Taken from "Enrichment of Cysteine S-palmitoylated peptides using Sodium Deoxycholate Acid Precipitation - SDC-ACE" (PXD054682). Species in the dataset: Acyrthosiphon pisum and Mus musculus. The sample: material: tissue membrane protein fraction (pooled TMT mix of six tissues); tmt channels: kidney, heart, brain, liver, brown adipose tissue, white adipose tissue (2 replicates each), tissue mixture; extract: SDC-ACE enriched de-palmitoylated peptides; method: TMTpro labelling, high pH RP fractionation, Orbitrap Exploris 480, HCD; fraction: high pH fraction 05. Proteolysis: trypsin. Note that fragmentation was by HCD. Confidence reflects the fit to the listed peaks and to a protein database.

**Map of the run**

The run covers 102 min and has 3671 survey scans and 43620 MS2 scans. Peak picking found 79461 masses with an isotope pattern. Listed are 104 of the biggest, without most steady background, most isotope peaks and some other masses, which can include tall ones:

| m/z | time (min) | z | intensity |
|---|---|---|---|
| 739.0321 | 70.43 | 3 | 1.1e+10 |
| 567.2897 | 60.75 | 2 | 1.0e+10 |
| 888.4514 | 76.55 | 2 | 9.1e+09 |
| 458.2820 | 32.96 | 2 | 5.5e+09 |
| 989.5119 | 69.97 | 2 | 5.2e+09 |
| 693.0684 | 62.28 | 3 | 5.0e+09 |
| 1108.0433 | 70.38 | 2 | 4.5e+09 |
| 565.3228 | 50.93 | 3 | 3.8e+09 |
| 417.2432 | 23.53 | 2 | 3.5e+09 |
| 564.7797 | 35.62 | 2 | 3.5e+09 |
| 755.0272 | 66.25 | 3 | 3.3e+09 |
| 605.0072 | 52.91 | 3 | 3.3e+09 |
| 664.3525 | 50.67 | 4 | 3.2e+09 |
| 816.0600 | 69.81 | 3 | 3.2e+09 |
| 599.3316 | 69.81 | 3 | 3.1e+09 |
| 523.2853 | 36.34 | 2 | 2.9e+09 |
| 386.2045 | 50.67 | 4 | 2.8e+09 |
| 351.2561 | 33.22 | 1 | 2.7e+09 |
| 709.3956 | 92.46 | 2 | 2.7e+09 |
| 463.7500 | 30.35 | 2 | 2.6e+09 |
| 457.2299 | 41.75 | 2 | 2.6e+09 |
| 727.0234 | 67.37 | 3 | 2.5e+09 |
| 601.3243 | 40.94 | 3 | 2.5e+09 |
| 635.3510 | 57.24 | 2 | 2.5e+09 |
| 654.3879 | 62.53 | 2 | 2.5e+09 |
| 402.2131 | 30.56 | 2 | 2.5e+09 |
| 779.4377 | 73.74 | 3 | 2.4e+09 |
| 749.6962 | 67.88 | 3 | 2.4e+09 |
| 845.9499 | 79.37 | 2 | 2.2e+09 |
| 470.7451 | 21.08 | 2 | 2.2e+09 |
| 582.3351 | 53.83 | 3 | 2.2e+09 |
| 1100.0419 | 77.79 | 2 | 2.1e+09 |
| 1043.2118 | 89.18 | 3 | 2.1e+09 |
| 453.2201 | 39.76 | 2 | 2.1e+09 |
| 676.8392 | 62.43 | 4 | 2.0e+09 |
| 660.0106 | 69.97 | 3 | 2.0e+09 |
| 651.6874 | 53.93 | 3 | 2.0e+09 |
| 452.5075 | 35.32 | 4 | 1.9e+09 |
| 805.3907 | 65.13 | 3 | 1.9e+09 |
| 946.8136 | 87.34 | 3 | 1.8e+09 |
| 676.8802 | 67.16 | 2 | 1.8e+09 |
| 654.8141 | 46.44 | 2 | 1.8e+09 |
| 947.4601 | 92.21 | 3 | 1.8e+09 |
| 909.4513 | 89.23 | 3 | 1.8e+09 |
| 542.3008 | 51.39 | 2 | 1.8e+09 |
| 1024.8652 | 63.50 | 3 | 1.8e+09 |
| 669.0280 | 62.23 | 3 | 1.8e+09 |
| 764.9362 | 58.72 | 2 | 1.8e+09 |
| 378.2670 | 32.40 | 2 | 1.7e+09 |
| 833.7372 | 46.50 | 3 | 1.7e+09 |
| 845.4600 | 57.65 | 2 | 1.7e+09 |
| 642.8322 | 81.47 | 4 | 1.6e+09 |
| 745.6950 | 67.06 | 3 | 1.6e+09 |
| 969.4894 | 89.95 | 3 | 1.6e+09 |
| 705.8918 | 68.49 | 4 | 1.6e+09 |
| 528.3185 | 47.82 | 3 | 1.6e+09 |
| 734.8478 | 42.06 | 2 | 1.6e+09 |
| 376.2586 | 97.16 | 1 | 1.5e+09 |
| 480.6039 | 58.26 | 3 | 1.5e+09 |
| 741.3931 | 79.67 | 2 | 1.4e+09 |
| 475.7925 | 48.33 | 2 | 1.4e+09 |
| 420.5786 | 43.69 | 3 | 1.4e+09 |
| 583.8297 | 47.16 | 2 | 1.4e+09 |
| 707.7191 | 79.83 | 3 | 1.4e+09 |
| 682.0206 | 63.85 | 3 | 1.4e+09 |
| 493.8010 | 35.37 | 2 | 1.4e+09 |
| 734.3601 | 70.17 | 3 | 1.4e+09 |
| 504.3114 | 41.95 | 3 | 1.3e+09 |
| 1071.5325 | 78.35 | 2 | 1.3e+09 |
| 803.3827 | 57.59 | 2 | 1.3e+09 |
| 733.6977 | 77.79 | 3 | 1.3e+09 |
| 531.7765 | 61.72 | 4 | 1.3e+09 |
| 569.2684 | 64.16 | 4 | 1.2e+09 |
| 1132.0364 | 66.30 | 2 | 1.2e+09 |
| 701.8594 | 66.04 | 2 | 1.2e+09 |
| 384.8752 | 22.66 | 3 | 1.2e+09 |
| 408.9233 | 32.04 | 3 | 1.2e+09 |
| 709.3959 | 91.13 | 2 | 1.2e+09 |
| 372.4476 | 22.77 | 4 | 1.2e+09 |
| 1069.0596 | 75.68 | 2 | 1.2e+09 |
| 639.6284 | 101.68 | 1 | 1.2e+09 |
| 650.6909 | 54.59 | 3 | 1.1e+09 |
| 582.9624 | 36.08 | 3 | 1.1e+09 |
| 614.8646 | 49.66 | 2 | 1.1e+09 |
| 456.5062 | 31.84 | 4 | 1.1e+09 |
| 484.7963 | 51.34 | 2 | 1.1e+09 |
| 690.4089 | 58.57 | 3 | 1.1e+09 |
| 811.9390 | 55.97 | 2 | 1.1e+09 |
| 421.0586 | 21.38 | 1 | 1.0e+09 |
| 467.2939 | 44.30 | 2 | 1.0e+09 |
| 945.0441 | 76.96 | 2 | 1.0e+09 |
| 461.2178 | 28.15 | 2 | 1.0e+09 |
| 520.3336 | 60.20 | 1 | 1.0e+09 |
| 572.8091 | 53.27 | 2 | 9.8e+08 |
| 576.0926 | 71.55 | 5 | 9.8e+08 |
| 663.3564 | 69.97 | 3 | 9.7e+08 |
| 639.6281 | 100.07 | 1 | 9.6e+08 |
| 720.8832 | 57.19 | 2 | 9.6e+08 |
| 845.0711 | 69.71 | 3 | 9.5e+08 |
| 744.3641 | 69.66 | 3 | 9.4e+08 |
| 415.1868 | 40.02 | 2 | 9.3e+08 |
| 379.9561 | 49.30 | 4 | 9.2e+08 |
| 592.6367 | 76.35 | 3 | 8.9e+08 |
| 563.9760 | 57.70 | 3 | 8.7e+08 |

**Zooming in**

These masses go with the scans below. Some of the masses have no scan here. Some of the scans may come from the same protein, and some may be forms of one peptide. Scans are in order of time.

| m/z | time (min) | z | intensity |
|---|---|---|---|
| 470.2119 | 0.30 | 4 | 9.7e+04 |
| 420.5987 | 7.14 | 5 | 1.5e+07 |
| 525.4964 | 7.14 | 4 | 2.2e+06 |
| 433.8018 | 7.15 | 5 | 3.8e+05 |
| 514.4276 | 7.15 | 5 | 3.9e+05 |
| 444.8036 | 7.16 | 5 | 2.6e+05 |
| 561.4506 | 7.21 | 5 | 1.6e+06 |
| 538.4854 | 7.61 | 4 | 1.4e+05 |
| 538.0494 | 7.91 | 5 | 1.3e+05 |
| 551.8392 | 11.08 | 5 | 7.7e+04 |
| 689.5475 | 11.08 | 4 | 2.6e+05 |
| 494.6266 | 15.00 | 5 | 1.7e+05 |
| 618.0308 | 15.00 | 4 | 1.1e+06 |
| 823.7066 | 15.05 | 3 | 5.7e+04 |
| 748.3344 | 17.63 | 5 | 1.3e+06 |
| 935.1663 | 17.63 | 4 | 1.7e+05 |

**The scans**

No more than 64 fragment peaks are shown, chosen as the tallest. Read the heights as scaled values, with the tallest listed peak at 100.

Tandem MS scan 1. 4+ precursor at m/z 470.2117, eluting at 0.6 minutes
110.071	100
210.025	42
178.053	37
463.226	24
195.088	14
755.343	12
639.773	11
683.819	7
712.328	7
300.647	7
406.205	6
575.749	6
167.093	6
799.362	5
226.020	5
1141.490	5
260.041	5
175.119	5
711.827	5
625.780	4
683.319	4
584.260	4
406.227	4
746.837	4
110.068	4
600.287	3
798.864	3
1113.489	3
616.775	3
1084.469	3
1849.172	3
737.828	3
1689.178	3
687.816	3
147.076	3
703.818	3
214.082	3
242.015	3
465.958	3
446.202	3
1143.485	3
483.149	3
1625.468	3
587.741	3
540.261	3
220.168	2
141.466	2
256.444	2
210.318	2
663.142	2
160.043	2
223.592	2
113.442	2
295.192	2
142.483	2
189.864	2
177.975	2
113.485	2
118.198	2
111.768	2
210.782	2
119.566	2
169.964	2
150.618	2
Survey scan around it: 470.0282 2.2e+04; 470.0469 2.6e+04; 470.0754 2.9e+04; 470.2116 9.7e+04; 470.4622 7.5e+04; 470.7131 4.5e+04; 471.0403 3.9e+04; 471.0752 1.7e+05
Interpretation: HGSSSGSSSRYGQHGSGSR
Certainty: high
Other contenders: none
Explained peaks: 175.119 [y1] | 406.205 [y4] | 463.226 [y5] | 600.287 [y6] | 300.647 [y6++] | 683.319 [y13++] | 711.827 [y14++] | 755.343 [y15++] | 798.864 [y16++] | 195.088 [b2] | 575.749 [b12++] | 639.773 [b13++] | 446.202 [y5-NH3] | 746.837 [y15-NH3++] | 167.093 [a2] | 465.958 [precursor-NH3++++] | 110.071 [imm H] | 712.328 [y14++ iso1] | 799.362 [y16++ iso1]

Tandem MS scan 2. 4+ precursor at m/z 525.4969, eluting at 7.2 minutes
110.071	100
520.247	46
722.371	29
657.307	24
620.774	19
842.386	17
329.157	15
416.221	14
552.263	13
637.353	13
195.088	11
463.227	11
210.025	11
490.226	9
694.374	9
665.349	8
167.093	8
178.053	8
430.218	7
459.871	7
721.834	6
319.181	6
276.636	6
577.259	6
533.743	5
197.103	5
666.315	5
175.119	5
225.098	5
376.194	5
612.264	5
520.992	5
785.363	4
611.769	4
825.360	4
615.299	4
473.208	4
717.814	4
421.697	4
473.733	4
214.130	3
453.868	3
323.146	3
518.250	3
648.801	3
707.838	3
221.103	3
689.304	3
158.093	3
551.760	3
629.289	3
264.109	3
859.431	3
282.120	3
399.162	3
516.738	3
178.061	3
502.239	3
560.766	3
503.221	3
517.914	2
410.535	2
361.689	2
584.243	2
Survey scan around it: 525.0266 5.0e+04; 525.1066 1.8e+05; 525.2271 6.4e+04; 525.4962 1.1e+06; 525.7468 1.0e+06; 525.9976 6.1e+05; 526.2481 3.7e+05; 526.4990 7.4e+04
Interpretation: GRHGSGLGHSSSHGQHGSGSGR
Certainty: high
Other contenders: none
Explained peaks: 175.119 [y1] | 376.194 [y4] | 463.227 [y5] | 520.247 [y6] | 657.307 [y7] | 329.157 [y7++] | 785.363 [y8] | 842.386 [y9] | 421.697 [y9++] | 490.226 [y10++] | 533.743 [y11++] | 577.259 [y12++] | 620.774 [y13++] | 689.304 [y14++] | 459.871 [y14+++] | 717.814 [y15++] | 214.130 [b2] | 552.263 [b6] | 276.636 [b6++] | 665.349 [b7] | 722.371 [b8] | 361.689 [b8++] | 859.431 [b9] | 430.218 [b9++] | 473.733 [b10++] | 560.766 [b12++] | 629.289 [b13++] | 721.834 [b15++] | 158.093 [y1-NH3] | 502.239 [y6-H2O] | 503.221 [y6-NH3] | 825.360 [y9-NH3] | 611.769 [y13-H2O++] | 612.264 [y13-NH3++] | 197.103 [b2-NH3] | 167.093 [b3-H2O++] | 551.760 [b12-H2O++] | 648.801 [b14-H2O++] | 637.353 [a7] | 694.374 [a8] | 520.992 [precursor-H2O++++] | 195.088 [int HG] | 225.098 [int HS] | 264.109 [int HGS-H2O] | 282.120 [int HGS] | 323.146 [int HGQ] | 399.162 [int HSSS] | 110.071 [imm H]

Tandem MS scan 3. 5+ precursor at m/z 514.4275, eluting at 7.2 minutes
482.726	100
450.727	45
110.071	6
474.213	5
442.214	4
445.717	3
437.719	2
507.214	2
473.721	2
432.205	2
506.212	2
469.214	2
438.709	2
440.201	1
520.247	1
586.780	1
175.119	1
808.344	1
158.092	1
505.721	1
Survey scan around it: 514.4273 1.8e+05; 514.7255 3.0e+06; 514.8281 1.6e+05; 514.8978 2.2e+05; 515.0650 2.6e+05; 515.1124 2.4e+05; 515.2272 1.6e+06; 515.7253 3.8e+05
Interpretation: HGSSSGSSSHYGQHGSGSRQSSGHGR
Certainty: low
Other contenders: none
Explained peaks: 175.119 [y1] | 586.780 [y12++] | 158.092 [y1-NH3] | 110.071 [imm H]

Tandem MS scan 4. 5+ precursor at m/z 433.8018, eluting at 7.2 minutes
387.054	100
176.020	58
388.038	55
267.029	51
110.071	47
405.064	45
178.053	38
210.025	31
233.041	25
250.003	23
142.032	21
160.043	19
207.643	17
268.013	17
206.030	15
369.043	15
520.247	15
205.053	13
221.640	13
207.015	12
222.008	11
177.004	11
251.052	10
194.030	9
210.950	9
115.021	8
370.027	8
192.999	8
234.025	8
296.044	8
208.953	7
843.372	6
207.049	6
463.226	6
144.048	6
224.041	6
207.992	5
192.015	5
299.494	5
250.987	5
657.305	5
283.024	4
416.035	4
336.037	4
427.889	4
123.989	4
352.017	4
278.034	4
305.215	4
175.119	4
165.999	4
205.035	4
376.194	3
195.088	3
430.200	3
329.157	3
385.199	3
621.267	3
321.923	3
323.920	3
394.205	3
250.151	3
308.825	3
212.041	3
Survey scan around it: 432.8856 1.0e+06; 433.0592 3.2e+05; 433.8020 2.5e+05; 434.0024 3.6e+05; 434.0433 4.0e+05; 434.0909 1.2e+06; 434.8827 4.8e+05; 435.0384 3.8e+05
Interpretation: [+304.2071]-HGSGSGHSSSHGQ[+0.9840]HGSGSGR
Certainty: fairly high
Other contenders: none
Explained peaks: 175.119 [y1] | 376.194 [y4] | 463.226 [y5] | 520.247 [y6] | 657.305 [y7] | 329.157 [y7++] | 843.372 [y9] | 621.267 [y13++] | 221.640 [b1++] | 250.151 [b2++] | 394.205 [b6++] | 308.825 [b7+++] | 385.199 [b6-H2O++] | 430.200 [precursor-H2O^5] | 110.071 [imm H] | 305.215 [cleaved tag]

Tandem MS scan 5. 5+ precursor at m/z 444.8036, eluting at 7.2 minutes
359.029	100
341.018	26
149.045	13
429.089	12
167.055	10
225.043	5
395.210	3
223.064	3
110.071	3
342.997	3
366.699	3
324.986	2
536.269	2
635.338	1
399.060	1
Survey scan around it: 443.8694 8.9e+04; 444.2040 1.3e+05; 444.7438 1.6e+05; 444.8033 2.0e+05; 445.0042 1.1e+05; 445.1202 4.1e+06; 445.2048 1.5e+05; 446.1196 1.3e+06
Interpretation: GERHGSSSGSSSRYGQHGSGSR
Certainty: low
Other contenders: none
Explained peaks: 110.071 [imm H]

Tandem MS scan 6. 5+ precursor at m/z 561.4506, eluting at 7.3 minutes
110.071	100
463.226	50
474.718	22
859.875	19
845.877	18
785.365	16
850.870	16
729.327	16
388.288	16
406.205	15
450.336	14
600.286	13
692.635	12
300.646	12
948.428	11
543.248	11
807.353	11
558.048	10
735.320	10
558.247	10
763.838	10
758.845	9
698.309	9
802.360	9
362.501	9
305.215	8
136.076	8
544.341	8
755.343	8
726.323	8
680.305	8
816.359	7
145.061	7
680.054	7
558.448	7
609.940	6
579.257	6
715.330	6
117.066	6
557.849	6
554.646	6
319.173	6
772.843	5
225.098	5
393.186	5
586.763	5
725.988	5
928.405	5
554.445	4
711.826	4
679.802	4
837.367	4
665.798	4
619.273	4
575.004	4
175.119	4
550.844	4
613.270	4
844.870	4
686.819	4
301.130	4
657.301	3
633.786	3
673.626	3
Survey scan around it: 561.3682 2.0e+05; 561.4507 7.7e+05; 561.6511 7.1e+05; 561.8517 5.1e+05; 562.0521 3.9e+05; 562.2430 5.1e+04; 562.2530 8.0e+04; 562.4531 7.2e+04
Interpretation: SGQSSRGERHGSSSGSSSHYGQHGSGSR
Certainty: high
Other contenders: none
Explained peaks: 175.119 [y1] | 319.173 [y3] | 406.205 [y4] | 463.226 [y5] | 600.286 [y6] | 300.646 [y6++] | 785.365 [y8] | 393.186 [y8++] | 948.428 [y9] | 474.718 [y9++] | 543.248 [y10++] | 362.501 [y10+++] | 586.763 [y11++] | 145.061 [b2] | 657.301 [b13++] | 729.327 [b15++] | 772.843 [b16++] | 816.359 [b17++] | 859.875 [b18++] | 928.405 [b19++] | 619.273 [b19+++] | 673.626 [b20+++] | 692.635 [b21+++] | 735.320 [b22+++] | 763.838 [b16-H2O++] | 807.353 [b17-H2O++] | 850.870 [b18-H2O++] | 117.066 [a2] | 557.849 [precursor-H2O^5] | 558.048 [precursor-NH3^5] | 225.098 [int SH] | 301.130 [int HY] | 110.071 [imm H] | 136.076 [imm Y] | 558.247 [precursor-NH3^5 iso1] | 558.448 [precursor-NH3^5 iso2]

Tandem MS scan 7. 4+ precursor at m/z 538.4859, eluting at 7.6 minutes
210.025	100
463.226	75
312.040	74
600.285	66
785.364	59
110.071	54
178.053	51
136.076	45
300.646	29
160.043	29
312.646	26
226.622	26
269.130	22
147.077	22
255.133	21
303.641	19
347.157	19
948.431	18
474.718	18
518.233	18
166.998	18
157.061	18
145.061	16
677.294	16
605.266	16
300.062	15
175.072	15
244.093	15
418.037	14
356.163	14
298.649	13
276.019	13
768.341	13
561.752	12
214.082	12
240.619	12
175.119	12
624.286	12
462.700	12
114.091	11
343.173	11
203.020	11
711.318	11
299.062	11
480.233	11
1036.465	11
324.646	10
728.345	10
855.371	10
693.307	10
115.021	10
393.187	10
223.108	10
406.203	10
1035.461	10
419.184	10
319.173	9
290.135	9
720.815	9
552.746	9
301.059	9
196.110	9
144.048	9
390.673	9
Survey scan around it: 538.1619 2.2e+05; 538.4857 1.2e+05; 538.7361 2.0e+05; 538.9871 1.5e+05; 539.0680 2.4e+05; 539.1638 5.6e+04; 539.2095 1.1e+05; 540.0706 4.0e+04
Interpretation: GERHGSSSGSSSSYGQHGSGSR
Certainty: high
Other contenders: none
Explained peaks: 175.119 [y1] | 319.173 [y3] | 406.203 [y4] | 463.226 [y5] | 600.285 [y6] | 300.646 [y6++] | 728.345 [y7] | 785.364 [y8] | 393.187 [y8++] | 948.431 [y9] | 474.718 [y9++] | 1035.461 [y10] | 518.233 [y10++] | 561.752 [y11++] | 605.266 [y12++] | 677.294 [y14++] | 720.815 [y15++] | 343.173 [b3] | 480.233 [b4] | 240.619 [b4++] | 269.130 [b5++] | 624.286 [b6] | 312.646 [b6++] | 711.318 [b7] | 356.163 [b7++] | 855.371 [b9] | 768.341 [y8-NH3] | 552.746 [y11-H2O++] | 303.641 [b6-H2O++] | 693.307 [b7-H2O] | 347.157 [b7-H2O++] | 390.673 [b8-H2O++] | 419.184 [b9-H2O++] | 462.700 [b10-H2O++] | 145.061 [int GS] | 147.077 [int SS-CO] | 157.061 [int SS-H2O] | 175.072 [int SS] | 110.071 [imm H] | 136.076 [imm Y] | 1036.465 [y10 iso1]

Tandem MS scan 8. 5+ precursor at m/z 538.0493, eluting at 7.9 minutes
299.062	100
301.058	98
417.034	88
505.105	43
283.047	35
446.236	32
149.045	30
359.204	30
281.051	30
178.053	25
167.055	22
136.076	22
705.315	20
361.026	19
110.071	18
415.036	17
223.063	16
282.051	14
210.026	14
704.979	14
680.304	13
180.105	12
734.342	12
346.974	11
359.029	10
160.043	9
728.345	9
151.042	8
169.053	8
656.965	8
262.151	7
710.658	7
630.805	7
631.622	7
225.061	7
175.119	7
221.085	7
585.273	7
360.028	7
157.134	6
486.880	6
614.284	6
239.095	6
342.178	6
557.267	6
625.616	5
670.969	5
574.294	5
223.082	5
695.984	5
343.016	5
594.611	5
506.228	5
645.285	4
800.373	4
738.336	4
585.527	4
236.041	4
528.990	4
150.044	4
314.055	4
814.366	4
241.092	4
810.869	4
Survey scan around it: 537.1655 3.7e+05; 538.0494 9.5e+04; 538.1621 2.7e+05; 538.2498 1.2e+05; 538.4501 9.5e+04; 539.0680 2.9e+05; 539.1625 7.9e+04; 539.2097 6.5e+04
Interpretation: YGQHGSGSRQSSGHGRQGSGSGQSPSR
Certainty: fairly high
Other contenders: none
Explained peaks: 175.119 [y1] | 262.151 [y2] | 359.204 [y3] | 180.105 [y3++] | 446.236 [y4] | 574.294 [y5] | 630.805 [y13++] | 734.342 [y23+++] | 645.285 [b13++] | 656.965 [b20+++] | 704.979 [b22+++] | 342.178 [y3-NH3] | 557.267 [y5-NH3] | 614.284 [y6-NH3] | 110.071 [imm H] | 136.076 [imm Y] | 705.315 [b22+++ iso1]

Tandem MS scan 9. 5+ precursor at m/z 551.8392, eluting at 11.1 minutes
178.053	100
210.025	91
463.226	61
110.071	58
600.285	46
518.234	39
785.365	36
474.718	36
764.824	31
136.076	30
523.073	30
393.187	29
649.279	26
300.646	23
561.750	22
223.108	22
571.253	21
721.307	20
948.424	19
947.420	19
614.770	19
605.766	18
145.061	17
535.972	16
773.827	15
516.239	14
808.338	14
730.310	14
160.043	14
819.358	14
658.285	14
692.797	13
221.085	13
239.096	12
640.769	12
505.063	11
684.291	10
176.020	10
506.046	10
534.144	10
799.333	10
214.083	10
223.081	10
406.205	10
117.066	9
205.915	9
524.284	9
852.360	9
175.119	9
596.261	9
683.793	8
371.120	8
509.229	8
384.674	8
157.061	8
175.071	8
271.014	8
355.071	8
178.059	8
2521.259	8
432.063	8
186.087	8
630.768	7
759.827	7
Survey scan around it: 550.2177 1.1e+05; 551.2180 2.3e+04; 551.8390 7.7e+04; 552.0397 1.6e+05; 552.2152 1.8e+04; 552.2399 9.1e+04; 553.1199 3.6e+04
Interpretation: SGQSSRSEQHGSSSGSSSSYGQHGSGSR
Certainty: high
Other contenders: none
Explained peaks: 175.119 [y1] | 406.205 [y4] | 463.226 [y5] | 600.285 [y6] | 300.646 [y6++] | 785.365 [y8] | 393.187 [y8++] | 948.424 [y9] | 474.718 [y9++] | 518.234 [y10++] | 561.750 [y11++] | 145.061 [b2] | 819.358 [b8] | 947.420 [b9] | 571.253 [b11++] | 614.770 [b12++] | 658.285 [b13++] | 730.310 [b15++] | 773.827 [b16++] | 384.674 [y8-NH3++] | 509.229 [y10-H2O++] | 596.261 [y12-H2O++] | 605.766 [b12-H2O++] | 649.279 [b13-H2O++] | 692.797 [b14-H2O++] | 721.307 [b15-H2O++] | 764.824 [b16-H2O++] | 808.338 [b17-H2O++] | 117.066 [a2] | 157.061 [int SS-H2O] | 175.071 [int SS] | 186.087 [int GQ] | 110.071 [imm H] | 136.076 [imm Y]

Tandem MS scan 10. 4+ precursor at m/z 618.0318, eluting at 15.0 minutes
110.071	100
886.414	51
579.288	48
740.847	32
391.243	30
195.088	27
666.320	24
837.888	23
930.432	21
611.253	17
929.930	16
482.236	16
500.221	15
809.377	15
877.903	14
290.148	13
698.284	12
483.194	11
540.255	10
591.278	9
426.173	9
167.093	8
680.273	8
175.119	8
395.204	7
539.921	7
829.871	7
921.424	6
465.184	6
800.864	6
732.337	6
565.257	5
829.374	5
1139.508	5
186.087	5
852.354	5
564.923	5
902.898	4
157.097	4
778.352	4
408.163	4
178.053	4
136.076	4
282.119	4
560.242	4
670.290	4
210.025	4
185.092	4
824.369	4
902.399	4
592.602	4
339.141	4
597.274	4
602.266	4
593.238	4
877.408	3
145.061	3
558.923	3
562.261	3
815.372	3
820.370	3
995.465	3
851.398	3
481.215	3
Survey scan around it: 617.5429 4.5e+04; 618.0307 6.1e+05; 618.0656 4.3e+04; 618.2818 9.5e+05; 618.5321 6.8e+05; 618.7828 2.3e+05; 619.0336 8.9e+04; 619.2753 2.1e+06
Interpretation: HGSGSGQSPGHGQRGSGSGQSPSYGR
Certainty: high
Other contenders: none
Explained peaks: 175.119 [y1] | 395.204 [y3] | 482.236 [y4] | 579.288 [y5] | 290.148 [y5++] | 666.320 [y6] | 851.398 [y8] | 1139.508 [y12] | 740.847 [y15++] | 809.377 [y16++] | 539.921 [y16+++] | 837.888 [y17++] | 558.923 [y17+++] | 886.414 [y18++] | 591.278 [y18+++] | 929.930 [y19++] | 195.088 [b2] | 282.119 [b3] | 339.141 [b4] | 426.173 [b5] | 483.194 [b6] | 611.253 [b7] | 698.284 [b8] | 852.354 [b10] | 902.399 [b20++] | 562.261 [y5-NH3] | 732.337 [y15-NH3++] | 877.408 [y18-H2O++] | 877.903 [y18-NH3++] | 408.163 [b5-H2O] | 465.184 [b6-H2O] | 593.238 [b7-H2O] | 680.273 [b8-H2O] | 167.093 [a2] | 670.290 [a8] | 824.369 [a10] | 145.061 [int GS] | 157.097 [int SP-CO] | 185.092 [int SP] | 186.087 [int GQ] | 110.071 [imm H] | 136.076 [imm Y] | 540.255 [y16+++ iso1] | 902.898 [b20++ iso1] | 930.432 [y19++ iso1]

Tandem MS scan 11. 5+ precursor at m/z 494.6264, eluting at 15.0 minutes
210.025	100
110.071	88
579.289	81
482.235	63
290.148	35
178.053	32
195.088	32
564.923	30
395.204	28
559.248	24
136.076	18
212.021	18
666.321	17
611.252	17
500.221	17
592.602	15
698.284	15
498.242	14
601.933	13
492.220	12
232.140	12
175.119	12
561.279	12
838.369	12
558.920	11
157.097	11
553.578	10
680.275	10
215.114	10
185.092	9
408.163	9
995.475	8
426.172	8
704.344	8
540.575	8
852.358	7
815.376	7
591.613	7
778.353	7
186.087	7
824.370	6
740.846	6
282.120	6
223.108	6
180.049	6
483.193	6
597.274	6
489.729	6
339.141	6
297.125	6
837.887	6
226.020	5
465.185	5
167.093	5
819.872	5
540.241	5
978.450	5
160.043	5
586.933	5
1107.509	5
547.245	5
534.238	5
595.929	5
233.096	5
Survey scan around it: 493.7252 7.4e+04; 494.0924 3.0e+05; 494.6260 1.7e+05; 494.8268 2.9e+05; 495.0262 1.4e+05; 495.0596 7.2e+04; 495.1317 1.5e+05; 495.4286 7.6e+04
Same neutral mass as scan 10, in a different charge state and at about the same time. Recurring here: that scan's y1, y3, y4, y5, y5++, y6, y15++ and y17++.
Interpretation: HGSGSGQSPGHGQRGSGSGQSPSYGR
Certainty: high
Other contenders: none
Explained peaks: 175.119 [y1] | 232.140 [y2] | 395.204 [y3] | 482.235 [y4] | 579.289 [y5] | 290.148 [y5++] | 666.321 [y6] | 740.846 [y15++] | 837.887 [y17++] | 195.088 [b2] | 282.120 [b3] | 339.141 [b4] | 426.172 [b5] | 483.193 [b6] | 611.252 [b7] | 698.284 [b8] | 852.358 [b10] | 492.220 [b16+++] | 540.241 [b18+++] | 838.369 [b19++] | 559.248 [b19+++] | 601.933 [b20+++] | 215.114 [y2-NH3] | 561.279 [y5-H2O] | 408.163 [b5-H2O] | 465.185 [b6-H2O] | 233.096 [b6-H2O++] | 297.125 [b7-H2O++] | 680.275 [b8-H2O] | 167.093 [a2] | 824.370 [a10] | 157.097 [int SP-CO] | 185.092 [int SP] | 186.087 [int GQ] | 110.071 [imm H] | 136.076 [imm Y] | 540.575 [b18+++ iso1]

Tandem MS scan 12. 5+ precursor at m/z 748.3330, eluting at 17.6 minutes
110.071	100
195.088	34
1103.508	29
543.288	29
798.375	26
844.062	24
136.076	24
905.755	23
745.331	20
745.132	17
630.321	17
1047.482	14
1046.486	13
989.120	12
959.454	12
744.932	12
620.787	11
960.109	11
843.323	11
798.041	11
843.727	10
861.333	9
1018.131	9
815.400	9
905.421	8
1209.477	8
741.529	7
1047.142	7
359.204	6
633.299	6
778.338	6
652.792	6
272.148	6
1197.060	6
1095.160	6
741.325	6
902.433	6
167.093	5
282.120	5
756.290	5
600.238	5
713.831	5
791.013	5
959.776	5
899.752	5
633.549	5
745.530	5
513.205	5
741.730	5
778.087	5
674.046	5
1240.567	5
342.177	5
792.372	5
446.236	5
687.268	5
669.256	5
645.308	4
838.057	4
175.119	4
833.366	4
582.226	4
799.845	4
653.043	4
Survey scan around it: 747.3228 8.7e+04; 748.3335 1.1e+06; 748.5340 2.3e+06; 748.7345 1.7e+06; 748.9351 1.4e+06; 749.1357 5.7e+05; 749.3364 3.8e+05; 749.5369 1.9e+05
Interpretation: HGSSSGSSSSYGQHGSGSRQSLGHGQHGSGSGQSPSPSR
Certainty: high
Other contenders: none
Explained peaks: 175.119 [y1] | 359.204 [y3] | 446.236 [y4] | 543.288 [y5] | 272.148 [y5++] | 630.321 [y6] | 815.400 [y8] | 902.433 [y9] | 959.454 [y10] | 1046.486 [y11] | 1103.508 [y12] | 1240.567 [y13] | 620.787 [y13++] | 798.041 [y25+++] | 843.727 [y26+++] | 905.421 [y28+++] | 959.776 [y29+++] | 195.088 [b2] | 282.120 [b3] | 513.205 [b6] | 600.238 [b7] | 687.268 [b8] | 861.333 [b10] | 1209.477 [b13] | 833.366 [b26+++] | 342.177 [y3-NH3] | 798.375 [y8-NH3] | 582.226 [b7-H2O] | 669.256 [b8-H2O] | 756.290 [b9-H2O] | 843.323 [b10-H2O] | 167.093 [a2] | 744.932 [precursor-NH3^5] | 110.071 [imm H] | 136.076 [imm Y] | 745.132 [precursor-NH3^5 iso1] | 745.331 [precursor-NH3^5 iso2] | 745.530 [precursor-NH3^5 iso3] | 844.062 [y26+++ iso1] | 905.755 [y28+++ iso1] | 960.109 [y29+++ iso1] | 1047.482 [y11 iso1]

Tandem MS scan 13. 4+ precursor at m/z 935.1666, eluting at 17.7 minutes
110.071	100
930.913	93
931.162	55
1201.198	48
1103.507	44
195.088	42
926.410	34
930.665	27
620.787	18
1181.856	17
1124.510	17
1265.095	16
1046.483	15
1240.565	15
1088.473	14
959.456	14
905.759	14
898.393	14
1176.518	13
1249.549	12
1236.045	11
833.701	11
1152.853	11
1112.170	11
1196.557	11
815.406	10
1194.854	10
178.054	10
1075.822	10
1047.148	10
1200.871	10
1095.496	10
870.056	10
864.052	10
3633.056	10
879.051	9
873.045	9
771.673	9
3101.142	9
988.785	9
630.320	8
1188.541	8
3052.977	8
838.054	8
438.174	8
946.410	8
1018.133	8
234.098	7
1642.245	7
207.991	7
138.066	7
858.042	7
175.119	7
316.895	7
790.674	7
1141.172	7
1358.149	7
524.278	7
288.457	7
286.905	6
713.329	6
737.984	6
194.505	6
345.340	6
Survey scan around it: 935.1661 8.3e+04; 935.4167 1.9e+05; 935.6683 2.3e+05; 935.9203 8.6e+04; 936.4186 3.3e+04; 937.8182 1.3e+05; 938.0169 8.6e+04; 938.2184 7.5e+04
The same neutral mass as scan 12, in a different charge state and at about the same time. Recurring here: that scan's y1, y6, y8, y10, y11, y12, y13 and y13++.
Interpretation: HGSSSGSSSSYGQHGSGSRQSLGHGQHGSGSGQSPSPSR
Certainty: fairly high
Other contenders: none
Explained peaks: 175.119 [y1] | 630.320 [y6] | 815.406 [y8] | 959.456 [y10] | 1046.483 [y11] | 1103.507 [y12] | 1240.565 [y13] | 620.787 [y13++] | 713.329 [y15++] | 1196.557 [y25++] | 1265.095 [y26++] | 988.785 [y30+++] | 1075.822 [y33+++] | 1152.853 [y36+++] | 1181.856 [y37+++] | 1200.871 [y38+++] | 195.088 [b2] | 1088.473 [b23++] | 771.673 [b24+++] | 790.674 [b25+++] | 1249.549 [b26++] | 879.051 [b27+++] | 438.174 [b5-H2O] | 1176.518 [b25-H2O++] | 930.665 [precursor-H2O++++] | 930.913 [precursor-NH3++++] | 110.071 [imm H] | 931.162 [precursor-NH3++++ iso1]

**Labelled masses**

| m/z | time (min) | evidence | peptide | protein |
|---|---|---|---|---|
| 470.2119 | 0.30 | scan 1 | HGSSSGSSSRYGQHGSGSR | HRNR of Homo sapiens, a contaminant |
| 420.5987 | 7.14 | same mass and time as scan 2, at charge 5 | GRHGSGLGHSSSHGQHGSGSGR | HRNR of Homo sapiens, a contaminant |
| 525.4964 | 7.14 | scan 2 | GRHGSGLGHSSSHGQHGSGSGR | HRNR of Homo sapiens, a contaminant |
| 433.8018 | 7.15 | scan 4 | [+304.2071]-HGSGSGHSSSHGQ[+0.9840]HGSGSGR | HRNR of Homo sapiens, a contaminant |
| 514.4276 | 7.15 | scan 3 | HGSSSGSSSHYGQHGSGSRQSSGHGR (uncertain) | HRNR of Homo sapiens, a contaminant, if the peptide is right |
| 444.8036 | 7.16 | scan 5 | GERHGSSSGSSSRYGQHGSGSR (uncertain) | HRNR of Homo sapiens, a contaminant, if the peptide is right |
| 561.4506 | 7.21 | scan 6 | SGQSSRGERHGSSSGSSSHYGQHGSGSR | HRNR of Homo sapiens, a contaminant |
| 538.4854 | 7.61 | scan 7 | GERHGSSSGSSSSYGQHGSGSR | HRNR of Homo sapiens, a contaminant |
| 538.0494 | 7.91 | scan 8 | YGQHGSGSRQSSGHGRQGSGSGQSPSR | HRNR of Homo sapiens, a contaminant |
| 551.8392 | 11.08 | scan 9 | SGQSSRSEQHGSSSGSSSSYGQHGSGSR | HRNR of Homo sapiens, a contaminant |
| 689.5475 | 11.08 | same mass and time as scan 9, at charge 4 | SGQSSRSEQHGSSSGSSSSYGQHGSGSR | HRNR of Homo sapiens, a contaminant |
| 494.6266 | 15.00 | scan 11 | HGSGSGQSPGHGQRGSGSGQSPSYGR | HRNR of Homo sapiens, a contaminant |
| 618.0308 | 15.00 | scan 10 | HGSGSGQSPGHGQRGSGSGQSPSYGR | HRNR of Homo sapiens, a contaminant |
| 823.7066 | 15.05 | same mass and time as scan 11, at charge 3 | HGSGSGQSPGHGQRGSGSGQSPSYGR | HRNR of Homo sapiens, a contaminant |
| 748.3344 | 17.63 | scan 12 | HGSSSGSSSSYGQHGSGSRQSLGHGQHGSGSGQSPSPSR | HRNR of Homo sapiens, a contaminant |
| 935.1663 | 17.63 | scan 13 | HGSSSGSSSSYGQHGSGSRQSLGHGQHGSGSGQSPSPSR | HRNR of Homo sapiens, a contaminant |

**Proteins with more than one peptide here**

- Scans 1, 2, 4, 6, 7, 8, 9, 10, 11, 12 and 13: 9 peptides of Hornerin (HRNR, Q86YZ3, Homo sapiens), a common contaminant. These scans cover residues 883-908, 964-1011, 1200-1227, 1246-1267, 1440-1461, 1689-1715, 2149-2167 and 2188-2207 of its 2850 residues. Scans 3 and 5 may belong here too.